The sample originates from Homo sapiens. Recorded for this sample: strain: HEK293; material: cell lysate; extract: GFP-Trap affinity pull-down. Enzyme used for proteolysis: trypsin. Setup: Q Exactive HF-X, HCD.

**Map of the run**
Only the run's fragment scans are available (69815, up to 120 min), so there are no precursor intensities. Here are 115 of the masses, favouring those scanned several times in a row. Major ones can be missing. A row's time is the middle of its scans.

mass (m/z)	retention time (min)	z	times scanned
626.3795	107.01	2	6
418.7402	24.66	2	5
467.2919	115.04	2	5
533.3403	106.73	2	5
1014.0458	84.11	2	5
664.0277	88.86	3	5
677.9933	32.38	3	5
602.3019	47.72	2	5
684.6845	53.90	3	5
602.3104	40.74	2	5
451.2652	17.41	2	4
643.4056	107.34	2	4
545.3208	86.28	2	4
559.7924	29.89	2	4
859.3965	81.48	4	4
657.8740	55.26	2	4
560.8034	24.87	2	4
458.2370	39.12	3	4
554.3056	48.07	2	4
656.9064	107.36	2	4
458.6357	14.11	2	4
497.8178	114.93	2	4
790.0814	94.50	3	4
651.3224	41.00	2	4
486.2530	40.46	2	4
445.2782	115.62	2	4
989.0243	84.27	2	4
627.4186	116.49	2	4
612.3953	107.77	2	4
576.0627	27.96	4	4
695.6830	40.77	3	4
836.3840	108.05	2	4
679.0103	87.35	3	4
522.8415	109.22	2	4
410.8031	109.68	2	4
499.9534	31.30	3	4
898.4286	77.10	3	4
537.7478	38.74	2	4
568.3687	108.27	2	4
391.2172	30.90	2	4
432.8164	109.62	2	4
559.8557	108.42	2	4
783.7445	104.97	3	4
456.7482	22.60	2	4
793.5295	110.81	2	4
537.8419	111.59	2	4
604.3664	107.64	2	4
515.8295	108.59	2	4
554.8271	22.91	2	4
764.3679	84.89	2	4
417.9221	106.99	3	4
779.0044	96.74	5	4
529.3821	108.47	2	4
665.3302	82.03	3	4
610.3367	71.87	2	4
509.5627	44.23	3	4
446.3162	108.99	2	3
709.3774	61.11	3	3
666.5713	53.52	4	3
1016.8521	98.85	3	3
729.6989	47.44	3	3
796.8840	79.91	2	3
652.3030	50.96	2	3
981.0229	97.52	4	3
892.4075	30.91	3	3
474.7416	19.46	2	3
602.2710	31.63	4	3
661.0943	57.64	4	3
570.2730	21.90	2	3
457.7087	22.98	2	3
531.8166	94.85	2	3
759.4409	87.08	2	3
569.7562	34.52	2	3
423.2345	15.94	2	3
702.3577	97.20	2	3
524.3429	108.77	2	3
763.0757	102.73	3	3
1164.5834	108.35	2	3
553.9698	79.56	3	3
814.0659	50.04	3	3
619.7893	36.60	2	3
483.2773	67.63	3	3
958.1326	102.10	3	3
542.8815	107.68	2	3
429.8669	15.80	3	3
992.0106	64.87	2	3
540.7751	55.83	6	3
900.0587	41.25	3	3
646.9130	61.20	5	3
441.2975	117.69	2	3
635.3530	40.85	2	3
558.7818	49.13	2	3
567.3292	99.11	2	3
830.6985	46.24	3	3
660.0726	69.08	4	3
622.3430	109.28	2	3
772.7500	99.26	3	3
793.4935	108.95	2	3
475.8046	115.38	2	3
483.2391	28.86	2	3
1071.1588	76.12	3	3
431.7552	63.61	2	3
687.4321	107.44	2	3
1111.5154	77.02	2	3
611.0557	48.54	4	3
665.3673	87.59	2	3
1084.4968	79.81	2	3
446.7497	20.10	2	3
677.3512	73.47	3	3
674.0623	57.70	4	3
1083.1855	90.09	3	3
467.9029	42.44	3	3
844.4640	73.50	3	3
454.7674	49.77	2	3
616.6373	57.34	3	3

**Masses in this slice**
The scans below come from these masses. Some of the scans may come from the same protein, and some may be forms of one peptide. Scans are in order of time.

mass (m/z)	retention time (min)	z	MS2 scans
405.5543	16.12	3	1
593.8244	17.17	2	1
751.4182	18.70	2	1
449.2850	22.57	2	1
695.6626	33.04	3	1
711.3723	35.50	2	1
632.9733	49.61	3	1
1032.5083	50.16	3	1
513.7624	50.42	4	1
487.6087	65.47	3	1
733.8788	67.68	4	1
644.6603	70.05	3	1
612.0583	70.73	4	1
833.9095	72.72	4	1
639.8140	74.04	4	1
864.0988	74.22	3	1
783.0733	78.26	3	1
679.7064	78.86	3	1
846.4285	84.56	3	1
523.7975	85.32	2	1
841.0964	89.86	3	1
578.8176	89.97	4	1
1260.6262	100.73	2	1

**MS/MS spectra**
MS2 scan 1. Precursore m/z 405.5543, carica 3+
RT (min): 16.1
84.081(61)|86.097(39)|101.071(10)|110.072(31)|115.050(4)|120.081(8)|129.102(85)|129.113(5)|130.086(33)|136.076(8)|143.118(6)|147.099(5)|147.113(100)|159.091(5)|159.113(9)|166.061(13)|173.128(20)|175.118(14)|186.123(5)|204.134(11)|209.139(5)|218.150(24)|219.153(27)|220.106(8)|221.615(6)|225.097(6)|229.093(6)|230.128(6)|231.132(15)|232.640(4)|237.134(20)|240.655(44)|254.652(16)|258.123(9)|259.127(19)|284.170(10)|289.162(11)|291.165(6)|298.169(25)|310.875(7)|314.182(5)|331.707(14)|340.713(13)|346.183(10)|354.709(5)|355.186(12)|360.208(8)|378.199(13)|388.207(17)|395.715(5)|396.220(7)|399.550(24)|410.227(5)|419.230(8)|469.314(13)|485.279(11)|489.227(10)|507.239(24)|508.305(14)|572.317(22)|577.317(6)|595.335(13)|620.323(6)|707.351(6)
Fragment matches: {"immonium K-NH3": 84.081, "immonium L/I": 86.097, "immonium H": 110.072, "y1-H2O": 129.102, "immonium R": 129.113, "y1-NH3": 130.086, "y1": 147.113, "b3^2": 186.123, "y2": 204.134, "internal HS": 225.097, "b4^2": 254.652, "b5-H2O^2": 289.162, "y3": 291.165, "b5^2": 298.169, "b6^2": 354.709, "y4": 378.199, "precursor-H2O^3": 399.550, "b7-H2O^2": 410.227, "b7^2": 419.230, "y5-H2O": 489.227, "y5": 507.239, "b4": 508.305, "b5-H2O": 577.317, "b5": 595.335, "y6": 620.323, "y7": 707.351}
Shortlist:
1. LRTHSIESSGK - 99%
From: Dual specificity mitogen-activated protein kinase kinase 4 (MAP2K4, P45985)

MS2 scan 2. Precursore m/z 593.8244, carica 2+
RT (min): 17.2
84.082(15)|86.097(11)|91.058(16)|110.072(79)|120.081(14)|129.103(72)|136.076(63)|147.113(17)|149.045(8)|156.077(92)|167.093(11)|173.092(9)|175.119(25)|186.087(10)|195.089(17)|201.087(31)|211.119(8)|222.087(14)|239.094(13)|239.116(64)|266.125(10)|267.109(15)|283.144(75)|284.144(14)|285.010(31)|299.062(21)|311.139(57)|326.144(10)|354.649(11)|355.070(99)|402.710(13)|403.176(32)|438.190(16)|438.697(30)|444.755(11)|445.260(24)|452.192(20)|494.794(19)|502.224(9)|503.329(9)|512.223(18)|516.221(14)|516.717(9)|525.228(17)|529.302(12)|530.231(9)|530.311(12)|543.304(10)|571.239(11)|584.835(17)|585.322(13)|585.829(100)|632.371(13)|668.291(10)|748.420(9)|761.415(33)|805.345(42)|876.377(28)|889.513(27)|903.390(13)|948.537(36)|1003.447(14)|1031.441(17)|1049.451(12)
Fragment matches: {"immonium K-NH3": 84.082, "immonium L/I": 86.097, "immonium H": 110.072, "y1-H2O": 129.103, "y1": 147.113, "a2": 211.119, "b2": 239.116, "b3": 326.144, "y10^2": 543.304, "precursor-NH3^2": 585.322, "y7": 748.420, "y9": 948.537}
Shortlist:
1. THSIESSGKLK - 99%
From: Dual specificity mitogen-activated protein kinase kinase 4 (MAP2K4, P45985)

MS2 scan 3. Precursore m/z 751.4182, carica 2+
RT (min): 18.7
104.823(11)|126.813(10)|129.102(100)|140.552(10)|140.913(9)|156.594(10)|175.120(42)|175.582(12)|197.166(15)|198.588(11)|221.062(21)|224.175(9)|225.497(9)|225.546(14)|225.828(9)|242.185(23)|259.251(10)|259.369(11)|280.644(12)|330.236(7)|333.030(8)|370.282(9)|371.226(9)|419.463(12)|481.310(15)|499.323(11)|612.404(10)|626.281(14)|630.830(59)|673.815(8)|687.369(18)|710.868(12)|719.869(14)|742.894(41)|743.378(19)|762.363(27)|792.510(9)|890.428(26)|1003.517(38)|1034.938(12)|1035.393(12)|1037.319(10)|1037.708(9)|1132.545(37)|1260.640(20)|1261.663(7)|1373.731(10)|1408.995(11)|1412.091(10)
Fragment matches: {"y1": 175.120, "b2-H2O": 224.175, "b2": 242.185, "b3": 370.282, "internal LKE": 371.226, "b4-H2O": 481.310, "b4": 499.323, "b5": 612.404, "y10^2": 630.830, "y11^2": 687.369, "precursor-NH3^2": 742.894, "y6": 762.363, "y7": 890.428, "y8": 1003.517, "y9": 1132.545, "y10": 1260.640, "y11": 1373.731}
Shortlist:
1. KLKEIQTTQQER - 99%
From: Mitotic checkpoint serine/threonine-protein kinase BUB1 beta (BUB1B, O60566)

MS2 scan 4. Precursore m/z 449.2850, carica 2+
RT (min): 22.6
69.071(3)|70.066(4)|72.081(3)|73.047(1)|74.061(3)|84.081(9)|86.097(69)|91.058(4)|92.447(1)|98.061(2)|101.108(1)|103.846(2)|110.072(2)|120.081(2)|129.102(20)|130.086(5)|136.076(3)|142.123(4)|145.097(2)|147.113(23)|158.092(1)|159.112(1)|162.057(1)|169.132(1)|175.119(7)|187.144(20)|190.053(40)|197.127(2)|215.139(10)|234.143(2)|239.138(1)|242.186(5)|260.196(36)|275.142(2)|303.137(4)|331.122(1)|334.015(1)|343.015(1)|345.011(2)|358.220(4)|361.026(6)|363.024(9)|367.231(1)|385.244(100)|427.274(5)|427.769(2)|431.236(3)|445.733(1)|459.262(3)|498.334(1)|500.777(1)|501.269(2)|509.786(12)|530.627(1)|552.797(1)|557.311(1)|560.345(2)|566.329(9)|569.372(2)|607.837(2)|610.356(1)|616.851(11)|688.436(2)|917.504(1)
Fragment matches: {"immonium P": 70.066, "a1": 74.061, "immonium L/I": 86.097, "a2": 145.097, "y1-NH3": 158.092, "y1": 175.119, "y4": 498.334, "y5": 569.372, "b6": 610.356}
Shortlist:
1. TARAPIIR - 98%
From: Mitotic checkpoint serine/threonine-protein kinase BUB1 beta (BUB1B, O60566)

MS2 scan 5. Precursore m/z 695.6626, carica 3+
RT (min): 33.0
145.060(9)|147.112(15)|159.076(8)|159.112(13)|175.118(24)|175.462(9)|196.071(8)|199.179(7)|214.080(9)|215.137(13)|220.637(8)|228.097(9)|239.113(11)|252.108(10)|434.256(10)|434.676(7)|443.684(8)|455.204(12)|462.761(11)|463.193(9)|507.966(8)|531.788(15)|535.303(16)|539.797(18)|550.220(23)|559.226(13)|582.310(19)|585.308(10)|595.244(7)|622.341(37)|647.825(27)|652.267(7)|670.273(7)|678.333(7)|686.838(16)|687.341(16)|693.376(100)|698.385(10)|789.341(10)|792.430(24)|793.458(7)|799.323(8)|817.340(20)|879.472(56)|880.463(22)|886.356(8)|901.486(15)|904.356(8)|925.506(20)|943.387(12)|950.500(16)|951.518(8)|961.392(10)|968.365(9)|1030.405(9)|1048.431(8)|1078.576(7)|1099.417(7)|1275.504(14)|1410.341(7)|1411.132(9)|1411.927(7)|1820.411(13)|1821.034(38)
Fragment matches: {"internal SG": 145.060, "y1": 147.112, "internal SA": 159.076, "internal TH": 239.113, "y4": 434.256, "b9-H2O^2": 443.684, "y5": 535.303, "b12-H2O^2": 559.226, "b6-H2O": 595.244, "y6": 622.341, "b7-H2O": 652.267, "b7": 670.273, "y7": 693.376, "a8": 789.341, "y8": 792.430, "b8-H2O": 799.323, "b8": 817.340, "y9": 879.472, "b9-H2O": 886.356, "b10-H2O": 943.387, "y10": 950.500, "b10": 961.392, "b11-H2O": 1030.405, "b11": 1048.431, "b14-H2O": 1275.504}
Shortlist:
1. EATHSSGFSGSSASVASTSSIK - 99%
From: Mitotic checkpoint serine/threonine-protein kinase BUB1 beta (BUB1B, O60566)

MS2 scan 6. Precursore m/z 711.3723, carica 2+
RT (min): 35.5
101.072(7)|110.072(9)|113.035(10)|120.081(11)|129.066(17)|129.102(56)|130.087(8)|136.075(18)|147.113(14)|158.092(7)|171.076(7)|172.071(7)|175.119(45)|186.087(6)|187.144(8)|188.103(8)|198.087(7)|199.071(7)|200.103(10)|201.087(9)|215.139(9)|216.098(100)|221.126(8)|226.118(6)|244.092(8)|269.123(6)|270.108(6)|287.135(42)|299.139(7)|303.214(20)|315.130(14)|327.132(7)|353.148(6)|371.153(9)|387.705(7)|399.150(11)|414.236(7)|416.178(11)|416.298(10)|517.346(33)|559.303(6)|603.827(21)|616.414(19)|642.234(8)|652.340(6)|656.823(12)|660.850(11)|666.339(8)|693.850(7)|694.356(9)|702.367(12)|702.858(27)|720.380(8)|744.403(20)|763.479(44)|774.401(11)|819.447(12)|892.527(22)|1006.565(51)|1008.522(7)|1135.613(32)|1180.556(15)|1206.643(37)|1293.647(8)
Fragment matches: {"immonium Y": 136.075, "y1-NH3": 158.092, "y1": 175.119, "b4": 414.236, "precursor-H2O^2": 702.367, "precursor-NH3^2": 702.858, "y7": 744.403, "y9": 1008.522, "y11": 1180.556, "y12": 1293.647}
Shortlist:
1. KLGDTYPSISNAR - 90%
From: Aminopeptidase B (RNPEP, Q9H4A4)

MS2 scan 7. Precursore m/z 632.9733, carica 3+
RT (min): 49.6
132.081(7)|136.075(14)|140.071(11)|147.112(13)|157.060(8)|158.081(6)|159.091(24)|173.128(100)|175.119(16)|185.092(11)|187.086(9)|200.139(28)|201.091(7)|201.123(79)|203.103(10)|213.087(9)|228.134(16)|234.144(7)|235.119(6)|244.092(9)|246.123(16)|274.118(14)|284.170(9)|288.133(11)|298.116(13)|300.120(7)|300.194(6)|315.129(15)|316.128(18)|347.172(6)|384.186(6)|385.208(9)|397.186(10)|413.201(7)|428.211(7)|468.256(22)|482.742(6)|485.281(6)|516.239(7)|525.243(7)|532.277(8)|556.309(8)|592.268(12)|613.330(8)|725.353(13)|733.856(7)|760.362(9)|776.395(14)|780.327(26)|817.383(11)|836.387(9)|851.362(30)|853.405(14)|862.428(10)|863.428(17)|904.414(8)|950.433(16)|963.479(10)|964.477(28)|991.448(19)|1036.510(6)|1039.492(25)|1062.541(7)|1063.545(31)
Fragment matches: {"y1": 147.112, "immonium W": 159.091, "a2": 203.103, "b2-H2O": 213.087, "y2": 234.144, "b3-H2O": 300.120, "b4-H2O": 413.201, "y4": 468.256, "y6": 725.353, "y12^2": 733.856, "y7-NH3": 836.387, "y7": 853.405, "y8": 1039.492}
Shortlist:
1. ETSLAENIWQEQPHSK - 90%
From: Mitotic checkpoint serine/threonine-protein kinase BUB1 beta (BUB1B, O60566)
Likely interfering peptide: SWSSGPFPEDR (2+, m/z 632.78): y1 175.119, b2 274.118, y4 516.239, y6 760.362, y7 817.383, y8 904.414, y9 991.448

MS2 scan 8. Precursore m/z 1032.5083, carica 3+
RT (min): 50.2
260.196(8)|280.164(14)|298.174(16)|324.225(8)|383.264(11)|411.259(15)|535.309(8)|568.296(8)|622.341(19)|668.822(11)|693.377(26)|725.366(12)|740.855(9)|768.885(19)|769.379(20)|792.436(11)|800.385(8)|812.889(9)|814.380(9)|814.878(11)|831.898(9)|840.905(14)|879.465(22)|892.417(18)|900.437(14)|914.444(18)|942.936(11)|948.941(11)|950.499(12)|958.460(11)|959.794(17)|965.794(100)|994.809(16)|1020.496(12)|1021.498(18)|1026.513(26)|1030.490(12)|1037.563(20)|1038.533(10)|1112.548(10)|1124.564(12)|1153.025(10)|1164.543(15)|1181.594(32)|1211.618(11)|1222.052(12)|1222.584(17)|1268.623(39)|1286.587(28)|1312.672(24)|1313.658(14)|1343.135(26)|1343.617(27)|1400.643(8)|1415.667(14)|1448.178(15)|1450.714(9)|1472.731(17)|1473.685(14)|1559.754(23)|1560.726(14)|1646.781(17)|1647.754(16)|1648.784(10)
Against scan 5, this peptide measures about 1010.54 Da heavier. The peaks in common include scan 5's y5, y6, y7, y8, y9 and y10.
Fragment matches: {"y2": 260.196, "b3-H2O": 280.164, "b3": 298.174, "internal PII": 324.225, "a4": 383.264, "b4": 411.259, "y5": 535.309, "internal PIIED": 568.296, "y6": 622.341, "y7": 693.377, "b13^2": 725.366, "b14^2": 768.885, "y8": 792.436, "y18-H2O^2": 814.878, "b16-H2O^2": 831.898, "b16^2": 840.905, "y9": 879.465, "y19^2": 892.417, "b17^2": 914.444, "y20^2": 942.936, "b18-H2O^2": 948.941, "y10": 950.499, "y29^3": 965.794, "y30^3": 994.809, "y11-NH3": 1020.496, "precursor-H2O^3": 1026.513, "y11": 1037.563, "y23-NH3^2": 1112.548, "y12": 1124.564, "y24^2": 1164.543, "y13": 1181.594, "b11": 1211.618, "y25^2": 1222.052, "y14": 1268.623, "y26^2": 1286.587, "b12": 1312.672, "y27^2": 1343.135, "y15": 1415.667, "y29^2": 1448.178, "y16": 1472.731, "y17": 1559.754, "y18": 1646.781}
Shortlist:
1. LSPIIEDSREATHSSGFSGSSASVASTSSIK - 99%
From: Mitotic checkpoint serine/threonine-protein kinase BUB1 beta (BUB1B, O60566)

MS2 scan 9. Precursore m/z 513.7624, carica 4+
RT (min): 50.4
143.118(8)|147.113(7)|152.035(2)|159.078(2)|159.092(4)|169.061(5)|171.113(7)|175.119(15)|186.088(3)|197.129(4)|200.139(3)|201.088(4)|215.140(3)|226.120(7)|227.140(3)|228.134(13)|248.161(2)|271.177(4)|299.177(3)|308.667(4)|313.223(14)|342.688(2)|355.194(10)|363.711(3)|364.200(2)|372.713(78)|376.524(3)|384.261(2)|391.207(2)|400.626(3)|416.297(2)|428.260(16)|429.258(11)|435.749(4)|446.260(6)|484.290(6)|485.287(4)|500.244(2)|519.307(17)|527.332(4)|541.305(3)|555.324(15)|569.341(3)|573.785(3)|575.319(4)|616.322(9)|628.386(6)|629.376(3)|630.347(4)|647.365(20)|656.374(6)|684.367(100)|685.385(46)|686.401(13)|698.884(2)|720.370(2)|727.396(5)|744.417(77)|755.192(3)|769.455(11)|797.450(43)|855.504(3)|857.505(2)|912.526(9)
Fragment matches: {"y1": 147.113, "immonium W": 159.092, "b2-NH3": 169.061, "b2": 186.088, "y2": 248.161, "y7-H2O^2": 363.711, "y7-NH3^2": 364.200, "y7^2": 372.713, "y4": 446.260, "y10^2": 541.305, "y13^2": 698.884, "y7-NH3": 727.396, "y7": 744.417}
Shortlist:
1. GQWFHISDTHVQAVPTTK - 90%
From: Ubiquitin carboxyl-terminal hydrolase 16 (USP16, Q9Y5T5)

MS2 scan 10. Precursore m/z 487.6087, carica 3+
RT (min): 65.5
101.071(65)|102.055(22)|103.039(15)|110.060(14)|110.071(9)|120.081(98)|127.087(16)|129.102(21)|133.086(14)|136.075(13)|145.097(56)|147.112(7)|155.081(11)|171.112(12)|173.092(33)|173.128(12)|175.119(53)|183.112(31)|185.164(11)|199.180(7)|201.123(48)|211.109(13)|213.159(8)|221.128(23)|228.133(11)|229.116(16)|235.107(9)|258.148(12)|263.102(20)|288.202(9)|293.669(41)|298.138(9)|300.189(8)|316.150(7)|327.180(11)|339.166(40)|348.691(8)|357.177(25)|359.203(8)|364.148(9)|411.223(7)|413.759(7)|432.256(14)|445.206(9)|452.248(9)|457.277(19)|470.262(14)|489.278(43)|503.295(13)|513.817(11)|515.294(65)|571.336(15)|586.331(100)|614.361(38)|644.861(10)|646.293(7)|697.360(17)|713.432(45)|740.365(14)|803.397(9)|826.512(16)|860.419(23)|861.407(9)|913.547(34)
Fragment matches: {"immonium F": 120.081, "a2": 145.097, "b2-H2O": 155.081, "b2": 173.092, "internal IS-CO": 173.128, "y1": 175.119, "internal IS-H2O": 183.112, "internal LV-CO": 185.164, "internal IS": 201.123, "internal LV": 213.159, "internal DI": 229.116, "internal FD-CO": 235.107, "y4^2": 258.148, "internal FD": 263.102, "internal DIS-H2O": 298.138, "internal SLV": 300.189, "internal DIS": 316.150, "internal TFD": 364.148, "y7^2": 413.759, "y8^2": 457.277, "y9^2": 513.817, "y4": 515.294, "y10^2": 571.336, "b11^2": 586.331, "y5": 614.361, "y11^2": 644.861, "y6": 713.432, "y7": 826.512, "y8": 913.547}
Shortlist:
1. ATFDISLVVPKDR - 99%
From: Puromycin-sensitive aminopeptidase (NPEPPS, P55786) (or a close relative)

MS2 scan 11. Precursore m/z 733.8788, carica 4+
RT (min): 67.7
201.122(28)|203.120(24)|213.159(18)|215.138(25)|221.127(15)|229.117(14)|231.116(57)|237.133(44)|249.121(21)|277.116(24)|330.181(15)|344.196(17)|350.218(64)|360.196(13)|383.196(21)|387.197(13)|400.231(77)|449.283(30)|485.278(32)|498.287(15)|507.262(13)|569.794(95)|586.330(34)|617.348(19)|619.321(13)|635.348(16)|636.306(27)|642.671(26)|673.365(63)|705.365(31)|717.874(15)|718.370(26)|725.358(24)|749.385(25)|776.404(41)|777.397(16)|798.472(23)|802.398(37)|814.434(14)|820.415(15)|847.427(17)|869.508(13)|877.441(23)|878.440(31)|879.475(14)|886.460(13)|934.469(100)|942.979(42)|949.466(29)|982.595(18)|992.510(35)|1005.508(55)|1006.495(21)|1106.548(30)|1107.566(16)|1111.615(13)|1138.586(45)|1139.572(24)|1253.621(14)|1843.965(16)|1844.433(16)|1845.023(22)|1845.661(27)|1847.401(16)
Fragment matches: {"y3-NH3": 383.196, "y3": 400.231, "y5": 586.330, "y6": 673.365, "b7": 798.472, "y7": 802.398, "b8": 869.508, "b23^3": 877.441, "b15^2": 878.440, "b16-NH3^2": 934.469, "b16^2": 942.979, "y8": 949.466, "b9": 982.595, "b17^2": 992.510}
Shortlist:
1. VSRQTLLALEKEEEEEVFESSVPQR - 90%
From: Mitotic checkpoint serine/threonine-protein kinase BUB1 beta (BUB1B, O60566)

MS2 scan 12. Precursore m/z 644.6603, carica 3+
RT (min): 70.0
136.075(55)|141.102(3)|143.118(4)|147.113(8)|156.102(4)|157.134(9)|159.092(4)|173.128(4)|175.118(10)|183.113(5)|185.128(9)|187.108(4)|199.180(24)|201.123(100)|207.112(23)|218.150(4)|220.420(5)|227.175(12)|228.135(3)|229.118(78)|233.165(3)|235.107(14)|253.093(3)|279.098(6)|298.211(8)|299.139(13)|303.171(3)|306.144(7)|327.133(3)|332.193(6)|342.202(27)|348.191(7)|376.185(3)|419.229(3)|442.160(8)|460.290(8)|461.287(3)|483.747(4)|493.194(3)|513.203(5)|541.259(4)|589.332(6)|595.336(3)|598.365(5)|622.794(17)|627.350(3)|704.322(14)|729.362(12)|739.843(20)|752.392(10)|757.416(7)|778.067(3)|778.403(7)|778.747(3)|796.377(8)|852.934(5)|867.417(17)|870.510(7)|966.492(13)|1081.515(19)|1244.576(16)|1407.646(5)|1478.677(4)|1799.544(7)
Fragment matches: {"immonium Y": 136.075, "y1": 175.118, "a2": 201.123, "internal LN": 228.135, "b2": 229.118, "a3": 348.191, "b3": 376.185, "b11-H2O^2": 622.794, "y12^2": 729.362, "precursor^2": 966.492, "b11-H2O": 1244.576}
Shortlist:
1. IDFVGELNDKMKGFYR - 90%
From: Puromycin-sensitive aminopeptidase (NPEPPS, P55786) (or a close relative)

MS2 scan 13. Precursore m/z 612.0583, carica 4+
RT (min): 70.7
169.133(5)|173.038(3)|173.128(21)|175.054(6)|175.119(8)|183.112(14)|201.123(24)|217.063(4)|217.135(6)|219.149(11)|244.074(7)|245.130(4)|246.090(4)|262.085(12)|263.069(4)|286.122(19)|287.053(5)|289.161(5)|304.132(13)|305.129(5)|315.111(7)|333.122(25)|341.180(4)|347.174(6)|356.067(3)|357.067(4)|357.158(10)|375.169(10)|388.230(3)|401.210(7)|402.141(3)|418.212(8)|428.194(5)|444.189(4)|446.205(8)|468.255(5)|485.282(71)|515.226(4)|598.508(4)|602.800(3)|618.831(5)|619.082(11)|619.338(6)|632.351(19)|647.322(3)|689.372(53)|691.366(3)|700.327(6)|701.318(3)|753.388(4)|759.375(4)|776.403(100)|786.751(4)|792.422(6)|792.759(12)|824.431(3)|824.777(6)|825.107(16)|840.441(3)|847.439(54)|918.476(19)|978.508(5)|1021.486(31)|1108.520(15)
Fragment matches: {"y1": 175.119, "a2": 219.149, "y3": 401.210, "y6": 700.327}
Shortlist:
1. FVSTPFHEIMSLKDLPSDPER - 60%
From: Mitotic checkpoint serine/threonine-protein kinase BUB1 beta (BUB1B, O60566), if the peptide is right

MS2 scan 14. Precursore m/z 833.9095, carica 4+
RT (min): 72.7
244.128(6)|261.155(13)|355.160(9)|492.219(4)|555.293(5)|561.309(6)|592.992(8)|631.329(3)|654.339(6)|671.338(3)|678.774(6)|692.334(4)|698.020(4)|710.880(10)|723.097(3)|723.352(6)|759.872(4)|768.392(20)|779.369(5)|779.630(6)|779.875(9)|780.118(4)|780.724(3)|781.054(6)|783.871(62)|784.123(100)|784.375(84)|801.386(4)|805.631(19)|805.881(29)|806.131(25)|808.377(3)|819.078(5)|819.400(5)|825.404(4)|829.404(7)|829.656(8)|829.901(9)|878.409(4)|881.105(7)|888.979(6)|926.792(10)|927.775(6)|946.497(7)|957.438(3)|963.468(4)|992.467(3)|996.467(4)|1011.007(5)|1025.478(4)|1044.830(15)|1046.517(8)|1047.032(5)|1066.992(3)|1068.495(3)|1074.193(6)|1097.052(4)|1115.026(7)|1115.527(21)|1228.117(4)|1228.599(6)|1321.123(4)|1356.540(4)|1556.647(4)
Fragment matches: {"y2-NH3": 244.128, "y2": 261.155, "internal PEQ": 355.160, "internal PEQH": 492.219, "y16^3": 555.293, "y11^2": 561.309, "y17^3": 592.992, "y18^3": 631.329, "y13^2": 654.339, "b6": 692.334, "y20^3": 698.020, "y14^2": 710.880, "y15-NH3^2": 759.872, "y15^2": 768.392, "y22^3": 780.724, "y22^3 iso1": 781.054, "y29^4": 805.631, "y29^4 iso1": 805.881, "y29^4 iso2": 806.131, "y23^3": 819.078, "precursor-H2O^4": 829.404, "precursor-NH3^4": 829.656, "precursor-NH3^4 iso1": 829.901, "b7": 878.409, "y24^3": 881.105, "y17^2": 888.979, "y25^3": 926.792, "y18^2": 946.497, "y19^2": 1011.007, "y28^3": 1044.830, "y20^2": 1046.517, "y21^2": 1097.052, "y23^2": 1228.117, "y24^2": 1321.123, "b13": 1556.647}
Shortlist:
1. ISPEQHWDFTAEDLKDLGEIGRGAYGSVNK - 99%
From: Dual specificity mitogen-activated protein kinase kinase 4 (MAP2K4, P45985)

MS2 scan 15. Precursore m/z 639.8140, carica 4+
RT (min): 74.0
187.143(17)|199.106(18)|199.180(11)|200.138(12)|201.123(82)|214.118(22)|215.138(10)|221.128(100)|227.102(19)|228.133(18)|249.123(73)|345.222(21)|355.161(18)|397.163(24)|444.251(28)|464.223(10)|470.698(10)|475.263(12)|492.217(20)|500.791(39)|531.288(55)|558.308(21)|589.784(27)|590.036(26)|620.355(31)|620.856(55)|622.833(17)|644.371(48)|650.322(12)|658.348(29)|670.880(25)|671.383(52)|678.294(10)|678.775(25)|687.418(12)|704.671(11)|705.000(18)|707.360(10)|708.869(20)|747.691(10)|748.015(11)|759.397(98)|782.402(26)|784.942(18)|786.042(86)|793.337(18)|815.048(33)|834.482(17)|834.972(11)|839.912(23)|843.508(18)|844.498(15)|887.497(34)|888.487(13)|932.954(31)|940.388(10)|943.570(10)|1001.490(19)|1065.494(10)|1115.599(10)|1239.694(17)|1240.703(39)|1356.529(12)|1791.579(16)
Against scan 14, this peptide measures about 776.38 Da lighter. Moved by the same mass, divided by the ion's charge: that scan's y17^2 to 500.791 (y9^2 here), y18^2 to 558.308 (y10^2 here), y21^2 to 708.869 (y13^2 here), y23^2 to 839.912 (y15^2 here), y28^3 to 786.042 (y20^3 here).
Fragment matches: {"internal PE-CO": 199.106, "b2": 201.123, "internal PE": 227.102, "y3": 345.222, "internal PEQ": 355.161, "y8^2": 444.251, "internal PEQH": 492.217, "y9^2": 500.791, "y5": 531.288, "y10^2": 558.308, "y20^4": 589.784, "y20^4 iso1": 590.036, "y11^2": 622.833, "y6": 644.371, "y12^2": 658.348, "internal PEQHW": 678.294, "y13^2": 708.869, "y7": 759.397, "y14^2": 782.402, "y20^3": 786.042, "y21^3": 815.048, "y15^2": 839.912, "y8": 887.497, "y16^2": 932.954, "y17^2": 1001.490, "y10": 1115.599}
Shortlist:
1. ISPEQHWDFTAEDLKDLGEIGR - 99%
From: Dual specificity mitogen-activated protein kinase kinase 4 (MAP2K4, P45985)
Likely interfering peptide: TFVNITPAEVGVLVGKDR (3+, m/z 639.03): b2 249.123, y4 475.263, y6 687.418, y8 843.508, y12 1239.694

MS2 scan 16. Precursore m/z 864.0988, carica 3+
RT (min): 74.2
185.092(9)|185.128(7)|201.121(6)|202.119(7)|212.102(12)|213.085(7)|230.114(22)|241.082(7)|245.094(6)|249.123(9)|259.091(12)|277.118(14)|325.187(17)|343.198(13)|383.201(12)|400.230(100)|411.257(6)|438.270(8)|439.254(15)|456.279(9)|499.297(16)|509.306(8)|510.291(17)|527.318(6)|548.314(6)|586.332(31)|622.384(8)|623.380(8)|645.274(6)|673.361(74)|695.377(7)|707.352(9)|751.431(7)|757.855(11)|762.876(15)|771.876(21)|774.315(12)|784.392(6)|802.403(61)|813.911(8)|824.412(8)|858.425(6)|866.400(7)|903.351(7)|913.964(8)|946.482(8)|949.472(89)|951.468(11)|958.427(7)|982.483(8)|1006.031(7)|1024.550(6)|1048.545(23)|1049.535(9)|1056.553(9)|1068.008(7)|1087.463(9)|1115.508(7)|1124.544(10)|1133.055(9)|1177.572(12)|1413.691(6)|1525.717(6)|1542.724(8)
Against scan 11, this peptide measures about 342.21 Da lighter. Recurring here: scan 11's y3, y5, y6, y7 and y8. Moved by the same mass, divided by the ion's charge: that scan's b16^2 to 771.876 (b13^2 here).
Fragment matches: {"internal LA": 185.128, "a2": 202.119, "b2-H2O": 212.102, "b2-NH3": 213.085, "b2": 230.114, "internal EE-H2O": 241.082, "internal FE-CO": 249.123, "internal EE": 259.091, "internal FE": 277.118, "b3-H2O": 325.187, "b3": 343.198, "y3-NH3": 383.201, "y3": 400.230, "b4-H2O": 438.270, "b4-NH3": 439.254, "b4": 456.279, "y4": 499.297, "b5-H2O": 509.306, "b5-NH3": 510.291, "b5": 527.318, "y5": 586.332, "b6-H2O": 622.384, "b6-NH3": 623.380, "y6": 673.361, "b12^2": 707.352, "b7-H2O": 751.431, "b13-H2O^2": 762.876, "b13^2": 771.876, "y7-H2O": 784.392, "y7": 802.403, "precursor-NH3^3": 858.425, "y8": 949.472, "y9": 1048.545, "y18^2": 1068.008, "y19^2": 1124.544, "y10": 1177.572, "b12": 1413.691, "b13-NH3": 1525.717, "b13": 1542.724}
Shortlist:
1. QTLLALEKEEEEEVFESSVPQR - 99%
From: Mitotic checkpoint serine/threonine-protein kinase BUB1 beta (BUB1B, O60566)

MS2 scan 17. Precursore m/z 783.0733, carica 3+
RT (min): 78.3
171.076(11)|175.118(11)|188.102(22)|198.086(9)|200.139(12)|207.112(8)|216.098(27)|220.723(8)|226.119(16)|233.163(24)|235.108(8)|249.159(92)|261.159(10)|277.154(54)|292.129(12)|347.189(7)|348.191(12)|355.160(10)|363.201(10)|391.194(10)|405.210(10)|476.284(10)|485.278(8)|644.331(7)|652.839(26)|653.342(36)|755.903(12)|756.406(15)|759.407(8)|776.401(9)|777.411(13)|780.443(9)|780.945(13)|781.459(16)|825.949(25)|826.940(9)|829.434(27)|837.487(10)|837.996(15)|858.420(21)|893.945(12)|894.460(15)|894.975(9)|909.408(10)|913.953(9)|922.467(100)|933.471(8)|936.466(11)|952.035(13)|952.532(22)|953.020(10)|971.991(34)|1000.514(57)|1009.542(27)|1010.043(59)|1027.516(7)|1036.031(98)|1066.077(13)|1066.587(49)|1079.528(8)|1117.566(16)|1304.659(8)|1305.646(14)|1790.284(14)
Fragment matches: {"internal YA-CO": 207.112, "internal YA": 235.108, "a2": 249.159, "b2": 277.154, "internal YAG": 292.129, "b3": 348.191, "internal YAGV": 391.194, "b4": 405.210, "y12^2": 755.903, "y12^2 iso1": 756.406, "y13^2": 829.434, "y14^2": 893.945, "y15-NH3^2": 913.953, "y15^2": 922.467, "y16^2": 971.991, "y17^2": 1000.514, "y18-NH3^2": 1027.516, "y18^2": 1036.031, "y19^2": 1117.566}
Shortlist:
1. IYAGVGEFSFEEIRAEVFRK - 90%
From: Mitotic checkpoint serine/threonine-protein kinase BUB1 beta (BUB1B, O60566)

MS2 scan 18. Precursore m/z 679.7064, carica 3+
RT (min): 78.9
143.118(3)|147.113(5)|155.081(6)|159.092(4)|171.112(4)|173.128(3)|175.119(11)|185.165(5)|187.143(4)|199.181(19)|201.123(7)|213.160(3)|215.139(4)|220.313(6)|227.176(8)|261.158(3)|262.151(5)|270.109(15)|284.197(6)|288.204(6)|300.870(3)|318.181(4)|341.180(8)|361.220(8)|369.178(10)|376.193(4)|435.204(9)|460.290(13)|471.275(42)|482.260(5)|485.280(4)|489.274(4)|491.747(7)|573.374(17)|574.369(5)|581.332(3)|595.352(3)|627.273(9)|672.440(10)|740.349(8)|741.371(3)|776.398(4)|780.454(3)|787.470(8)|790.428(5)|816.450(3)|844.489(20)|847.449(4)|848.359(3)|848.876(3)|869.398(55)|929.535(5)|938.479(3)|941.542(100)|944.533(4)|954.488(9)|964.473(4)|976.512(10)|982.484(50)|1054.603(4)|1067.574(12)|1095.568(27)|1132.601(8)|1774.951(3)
Fragment matches: -
Shortlist: not identified

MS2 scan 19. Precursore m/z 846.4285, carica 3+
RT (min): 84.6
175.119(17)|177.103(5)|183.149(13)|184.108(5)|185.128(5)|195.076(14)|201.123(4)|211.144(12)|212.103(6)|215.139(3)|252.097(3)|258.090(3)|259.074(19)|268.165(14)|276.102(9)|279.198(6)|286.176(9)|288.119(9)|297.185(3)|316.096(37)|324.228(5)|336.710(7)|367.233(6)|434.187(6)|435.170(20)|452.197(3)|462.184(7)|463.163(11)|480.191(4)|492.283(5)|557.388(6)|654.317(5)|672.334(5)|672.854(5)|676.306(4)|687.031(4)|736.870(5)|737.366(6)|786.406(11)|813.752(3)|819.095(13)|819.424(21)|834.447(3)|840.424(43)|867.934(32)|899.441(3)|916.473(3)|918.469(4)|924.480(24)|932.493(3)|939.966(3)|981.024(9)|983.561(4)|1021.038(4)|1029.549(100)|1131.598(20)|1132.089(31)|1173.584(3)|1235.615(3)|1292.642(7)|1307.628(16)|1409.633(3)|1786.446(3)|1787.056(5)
Fragment matches: {"y1": 175.119, "internal PL-CO": 183.149, "internal PL": 211.144, "b2-CH4SO": 212.103, "b2-H2O": 258.090, "b2-NH3": 259.074, "b2": 276.102, "y4^2": 279.198, "b3-NH3": 316.096, "internal PLI": 324.228, "y5^2": 336.710, "a4": 452.197, "b4-H2O": 462.184, "b4-NH3": 463.163, "b4": 480.191, "y4": 557.388, "y12^2": 736.870, "y12^2 iso1": 737.366, "y13^2": 786.406, "precursor-H2O^3": 840.424, "y14^2": 867.934, "y15^2": 924.480, "y16^2": 981.024, "y17-NH3^2": 1021.038, "y17^2": 1029.549, "y19^2": 1131.598}
Shortlist:
1. QM(ox)GFPLIYVEAEQVEDDRLLR - 99%
From: Puromycin-sensitive aminopeptidase (NPEPPS, P55786)

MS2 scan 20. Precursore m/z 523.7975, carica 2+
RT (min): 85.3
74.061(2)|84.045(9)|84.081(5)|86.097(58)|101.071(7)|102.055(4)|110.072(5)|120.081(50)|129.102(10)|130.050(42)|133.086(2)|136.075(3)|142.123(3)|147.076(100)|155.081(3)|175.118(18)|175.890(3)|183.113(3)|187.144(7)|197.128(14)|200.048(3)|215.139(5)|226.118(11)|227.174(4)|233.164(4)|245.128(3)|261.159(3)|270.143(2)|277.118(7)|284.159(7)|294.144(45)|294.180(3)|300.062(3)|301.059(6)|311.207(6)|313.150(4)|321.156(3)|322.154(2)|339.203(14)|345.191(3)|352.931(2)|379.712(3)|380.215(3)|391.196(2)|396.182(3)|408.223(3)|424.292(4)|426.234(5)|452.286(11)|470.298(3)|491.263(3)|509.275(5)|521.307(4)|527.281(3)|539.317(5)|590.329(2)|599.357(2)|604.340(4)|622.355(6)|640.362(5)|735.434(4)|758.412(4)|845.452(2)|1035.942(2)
Fragment matches: {"immonium T": 74.061, "immonium Q-NH3": 84.045, "immonium L/I": 86.097, "immonium Q": 101.071, "immonium F": 120.081, "y1-NH3": 130.050, "y1": 147.076, "internal PG": 155.081, "a2": 187.144, "b2-H2O": 197.128, "b2": 215.139, "internal PGA": 226.118, "internal LL": 227.174, "internal LF-CO": 233.164, "internal LF": 261.159, "y2-NH3": 277.118, "b3-H2O": 284.159, "y2": 294.144, "internal SPGA": 313.150, "internal PGAL": 339.203, "internal PGALL": 452.286, "b6-H2O": 509.275, "b6": 527.281, "internal PGALLF": 599.357, "b7-H2O": 622.355, "b7": 640.362, "b8-H2O": 735.434}
Shortlist:
1. LTSPGALLFQ - 99%
From: Mitotic checkpoint serine/threonine-protein kinase BUB1 beta (BUB1B, O60566)

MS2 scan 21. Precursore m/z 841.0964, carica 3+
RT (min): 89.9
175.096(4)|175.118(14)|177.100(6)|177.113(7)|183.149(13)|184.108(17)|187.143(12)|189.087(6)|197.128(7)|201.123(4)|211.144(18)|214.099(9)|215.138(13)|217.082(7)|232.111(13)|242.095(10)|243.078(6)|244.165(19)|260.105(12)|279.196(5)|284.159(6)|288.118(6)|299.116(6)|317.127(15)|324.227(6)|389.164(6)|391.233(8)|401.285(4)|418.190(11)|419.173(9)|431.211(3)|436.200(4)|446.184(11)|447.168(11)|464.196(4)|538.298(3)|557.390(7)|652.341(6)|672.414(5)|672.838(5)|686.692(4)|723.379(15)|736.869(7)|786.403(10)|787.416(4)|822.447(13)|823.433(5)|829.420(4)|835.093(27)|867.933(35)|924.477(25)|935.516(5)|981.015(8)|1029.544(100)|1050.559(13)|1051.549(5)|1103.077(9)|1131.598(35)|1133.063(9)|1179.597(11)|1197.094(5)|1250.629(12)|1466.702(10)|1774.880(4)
Relative to scan 19, the neutral mass is about 16.00 Da lighter. Shared peaks include that scan's y4^2, y12^2, y13^2, y14^2, y15^2, y16^2, y17^2 and y19^2. Moved by the same mass: that scan's b2 to 260.105, b4 to 464.196.
Fragment matches: {"y1": 175.118, "internal PL-CO": 183.149, "internal PL": 211.144, "a2": 232.111, "b2-H2O": 242.095, "b2-NH3": 243.078, "b2": 260.105, "y4^2": 279.196, "b3-H2O": 299.116, "b3": 317.127, "internal PLI": 324.227, "y3": 401.285, "a4": 436.200, "b4-H2O": 446.184, "b4-NH3": 447.168, "b4": 464.196, "y4": 557.390, "y5": 672.414, "y12^2": 736.869, "y13^2": 786.403, "b7": 787.416, "precursor-H2O^3": 835.093, "y14^2": 867.933, "y15^2": 924.477, "y16^2": 981.015, "y17^2": 1029.544, "y18^2": 1103.077, "y19^2": 1131.598}
Shortlist:
1. QMGFPLIYVEAEQVEDDRLLR - 99%
From: Puromycin-sensitive aminopeptidase (NPEPPS, P55786)
Likely interfering peptide: ITSEAEDLVANFFPK (2+, m/z 840.93): b2 215.138, y2 244.165, y3 391.233, b4 431.211, y4 538.298, y5 652.341, y6 723.379, y7 822.447, y9 1050.559, y10 1179.597

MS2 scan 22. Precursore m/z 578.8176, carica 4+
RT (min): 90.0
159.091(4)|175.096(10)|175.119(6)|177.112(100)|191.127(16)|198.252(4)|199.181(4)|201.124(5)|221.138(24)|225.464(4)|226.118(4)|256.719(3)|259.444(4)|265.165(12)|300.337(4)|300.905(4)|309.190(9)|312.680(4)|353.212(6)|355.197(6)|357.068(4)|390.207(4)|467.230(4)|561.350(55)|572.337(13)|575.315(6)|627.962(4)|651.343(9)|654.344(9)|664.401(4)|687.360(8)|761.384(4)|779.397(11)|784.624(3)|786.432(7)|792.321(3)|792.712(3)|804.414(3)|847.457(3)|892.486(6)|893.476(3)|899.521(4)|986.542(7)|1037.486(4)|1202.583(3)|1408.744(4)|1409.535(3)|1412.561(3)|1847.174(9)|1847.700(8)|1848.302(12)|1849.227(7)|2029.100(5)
Fragment matches: {"a2": 201.124, "internal PEK": 355.197, "b7^2": 390.207, "b4": 467.230, "y5": 572.337, "y10^2": 575.315, "b6": 651.343, "y12^2": 654.344, "y6": 687.360, "b7-H2O": 761.384, "b7": 779.397, "y7": 786.432, "b8": 892.486, "y8": 899.521, "y9": 986.542}
Shortlist:
1. DIHTLAQLISAYSLVDPEKAK - 99%
From: Signal recognition particle subunit SRP72 (SRP72, O76094)

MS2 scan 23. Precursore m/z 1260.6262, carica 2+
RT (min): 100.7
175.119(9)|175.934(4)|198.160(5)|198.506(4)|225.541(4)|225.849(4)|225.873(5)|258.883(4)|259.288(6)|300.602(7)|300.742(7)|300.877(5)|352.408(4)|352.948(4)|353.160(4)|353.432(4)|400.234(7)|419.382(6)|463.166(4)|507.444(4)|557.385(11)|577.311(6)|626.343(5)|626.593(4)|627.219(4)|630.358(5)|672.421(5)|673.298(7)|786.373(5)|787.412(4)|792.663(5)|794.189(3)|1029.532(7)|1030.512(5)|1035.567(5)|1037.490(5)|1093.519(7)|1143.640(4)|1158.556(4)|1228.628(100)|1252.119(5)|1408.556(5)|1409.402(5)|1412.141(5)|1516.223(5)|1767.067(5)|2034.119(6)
Relative to scan 19, the neutral mass is about 17.03 Da lighter. Shared peaks include that scan's y1, y4 and y17^2. Moved by the same mass: scan 19's b4 to 463.166.
Fragment matches: {"y1": 175.119, "b4": 463.166, "y4": 557.385, "y5": 672.421, "b6": 673.298, "b7": 786.373, "y17^2": 1029.532, "b9-H2O": 1030.512, "precursor-CH4SO^2": 1228.628, "precursor-NH3^2": 1252.119}
Shortlist:
1. (pyro)-QM(ox)GFPLIYVEAEQVEDDRLLR - 90%
From: Puromycin-sensitive aminopeptidase (NPEPPS, P55786)

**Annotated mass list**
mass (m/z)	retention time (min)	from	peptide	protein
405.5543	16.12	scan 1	LRTHSIESSGK	MAP2K4
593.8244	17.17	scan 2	THSIESSGKLK	MAP2K4
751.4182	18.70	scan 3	KLKEIQTTQQER	BUB1B
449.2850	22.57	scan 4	TARAPIIR	BUB1B
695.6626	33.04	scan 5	EATHSSGFSGSSASVASTSSIK	BUB1B
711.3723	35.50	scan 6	KLGDTYPSISNAR	RNPEP
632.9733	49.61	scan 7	ETSLAENIWQEQPHSK	BUB1B
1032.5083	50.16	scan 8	LSPIIEDSREATHSSGFSGSSASVASTSSIK	BUB1B
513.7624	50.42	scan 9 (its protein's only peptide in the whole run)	GQWFHISDTHVQAVPTTK	USP16 (rests on one peptide)
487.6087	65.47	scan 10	ATFDISLVVPKDR	NPEPPS (or a close relative)
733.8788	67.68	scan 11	VSRQTLLALEKEEEEEVFESSVPQR	BUB1B
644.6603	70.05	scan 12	IDFVGELNDKMKGFYR	NPEPPS (or a close relative)
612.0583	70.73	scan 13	FVSTPFHEIMSLKDLPSDPER (uncertain)	BUB1B, if the peptide is right
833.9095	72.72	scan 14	ISPEQHWDFTAEDLKDLGEIGRGAYGSVNK	MAP2K4
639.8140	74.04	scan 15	ISPEQHWDFTAEDLKDLGEIGR	MAP2K4
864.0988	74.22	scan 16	QTLLALEKEEEEEVFESSVPQR	BUB1B
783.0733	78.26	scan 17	IYAGVGEFSFEEIRAEVFRK	BUB1B
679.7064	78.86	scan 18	no label	-
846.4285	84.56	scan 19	QM(ox)GFPLIYVEAEQVEDDRLLR	NPEPPS
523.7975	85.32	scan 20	LTSPGALLFQ	BUB1B
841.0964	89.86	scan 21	QMGFPLIYVEAEQVEDDRLLR	NPEPPS
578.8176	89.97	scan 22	DIHTLAQLISAYSLVDPEKAK	SRP72
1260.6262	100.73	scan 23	(pyro)-QM(ox)GFPLIYVEAEQVEDDRLLR	NPEPPS

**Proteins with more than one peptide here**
- Scans 1, 2, 14 and 15: 4 peptides of Dual specificity mitogen-activated protein kinase kinase 4 (MAP2K4, P45985). These scans cover residues 76-118 of its 399 residues.
- Scans 3, 4, 5, 7, 8, 11, 16, 17 and 20: 9 peptides of Mitotic checkpoint serine/threonine-protein kinase BUB1 beta (BUB1B, O60566). These scans cover residues 200-224, 237-244, 403-422, 452-463, 507-522, 669-699 and 1041-1050 of its 1050 residues. Scan 13 may belong here too.
- Scans 10, 12, 19, 21 and 23: 3 peptides of Puromycin-sensitive aminopeptidase (NPEPPS, P55786). These scans cover residues 146-161, 198-210 and 500-520 of its 919 residues. 2 of the peptides could also come from a close relative.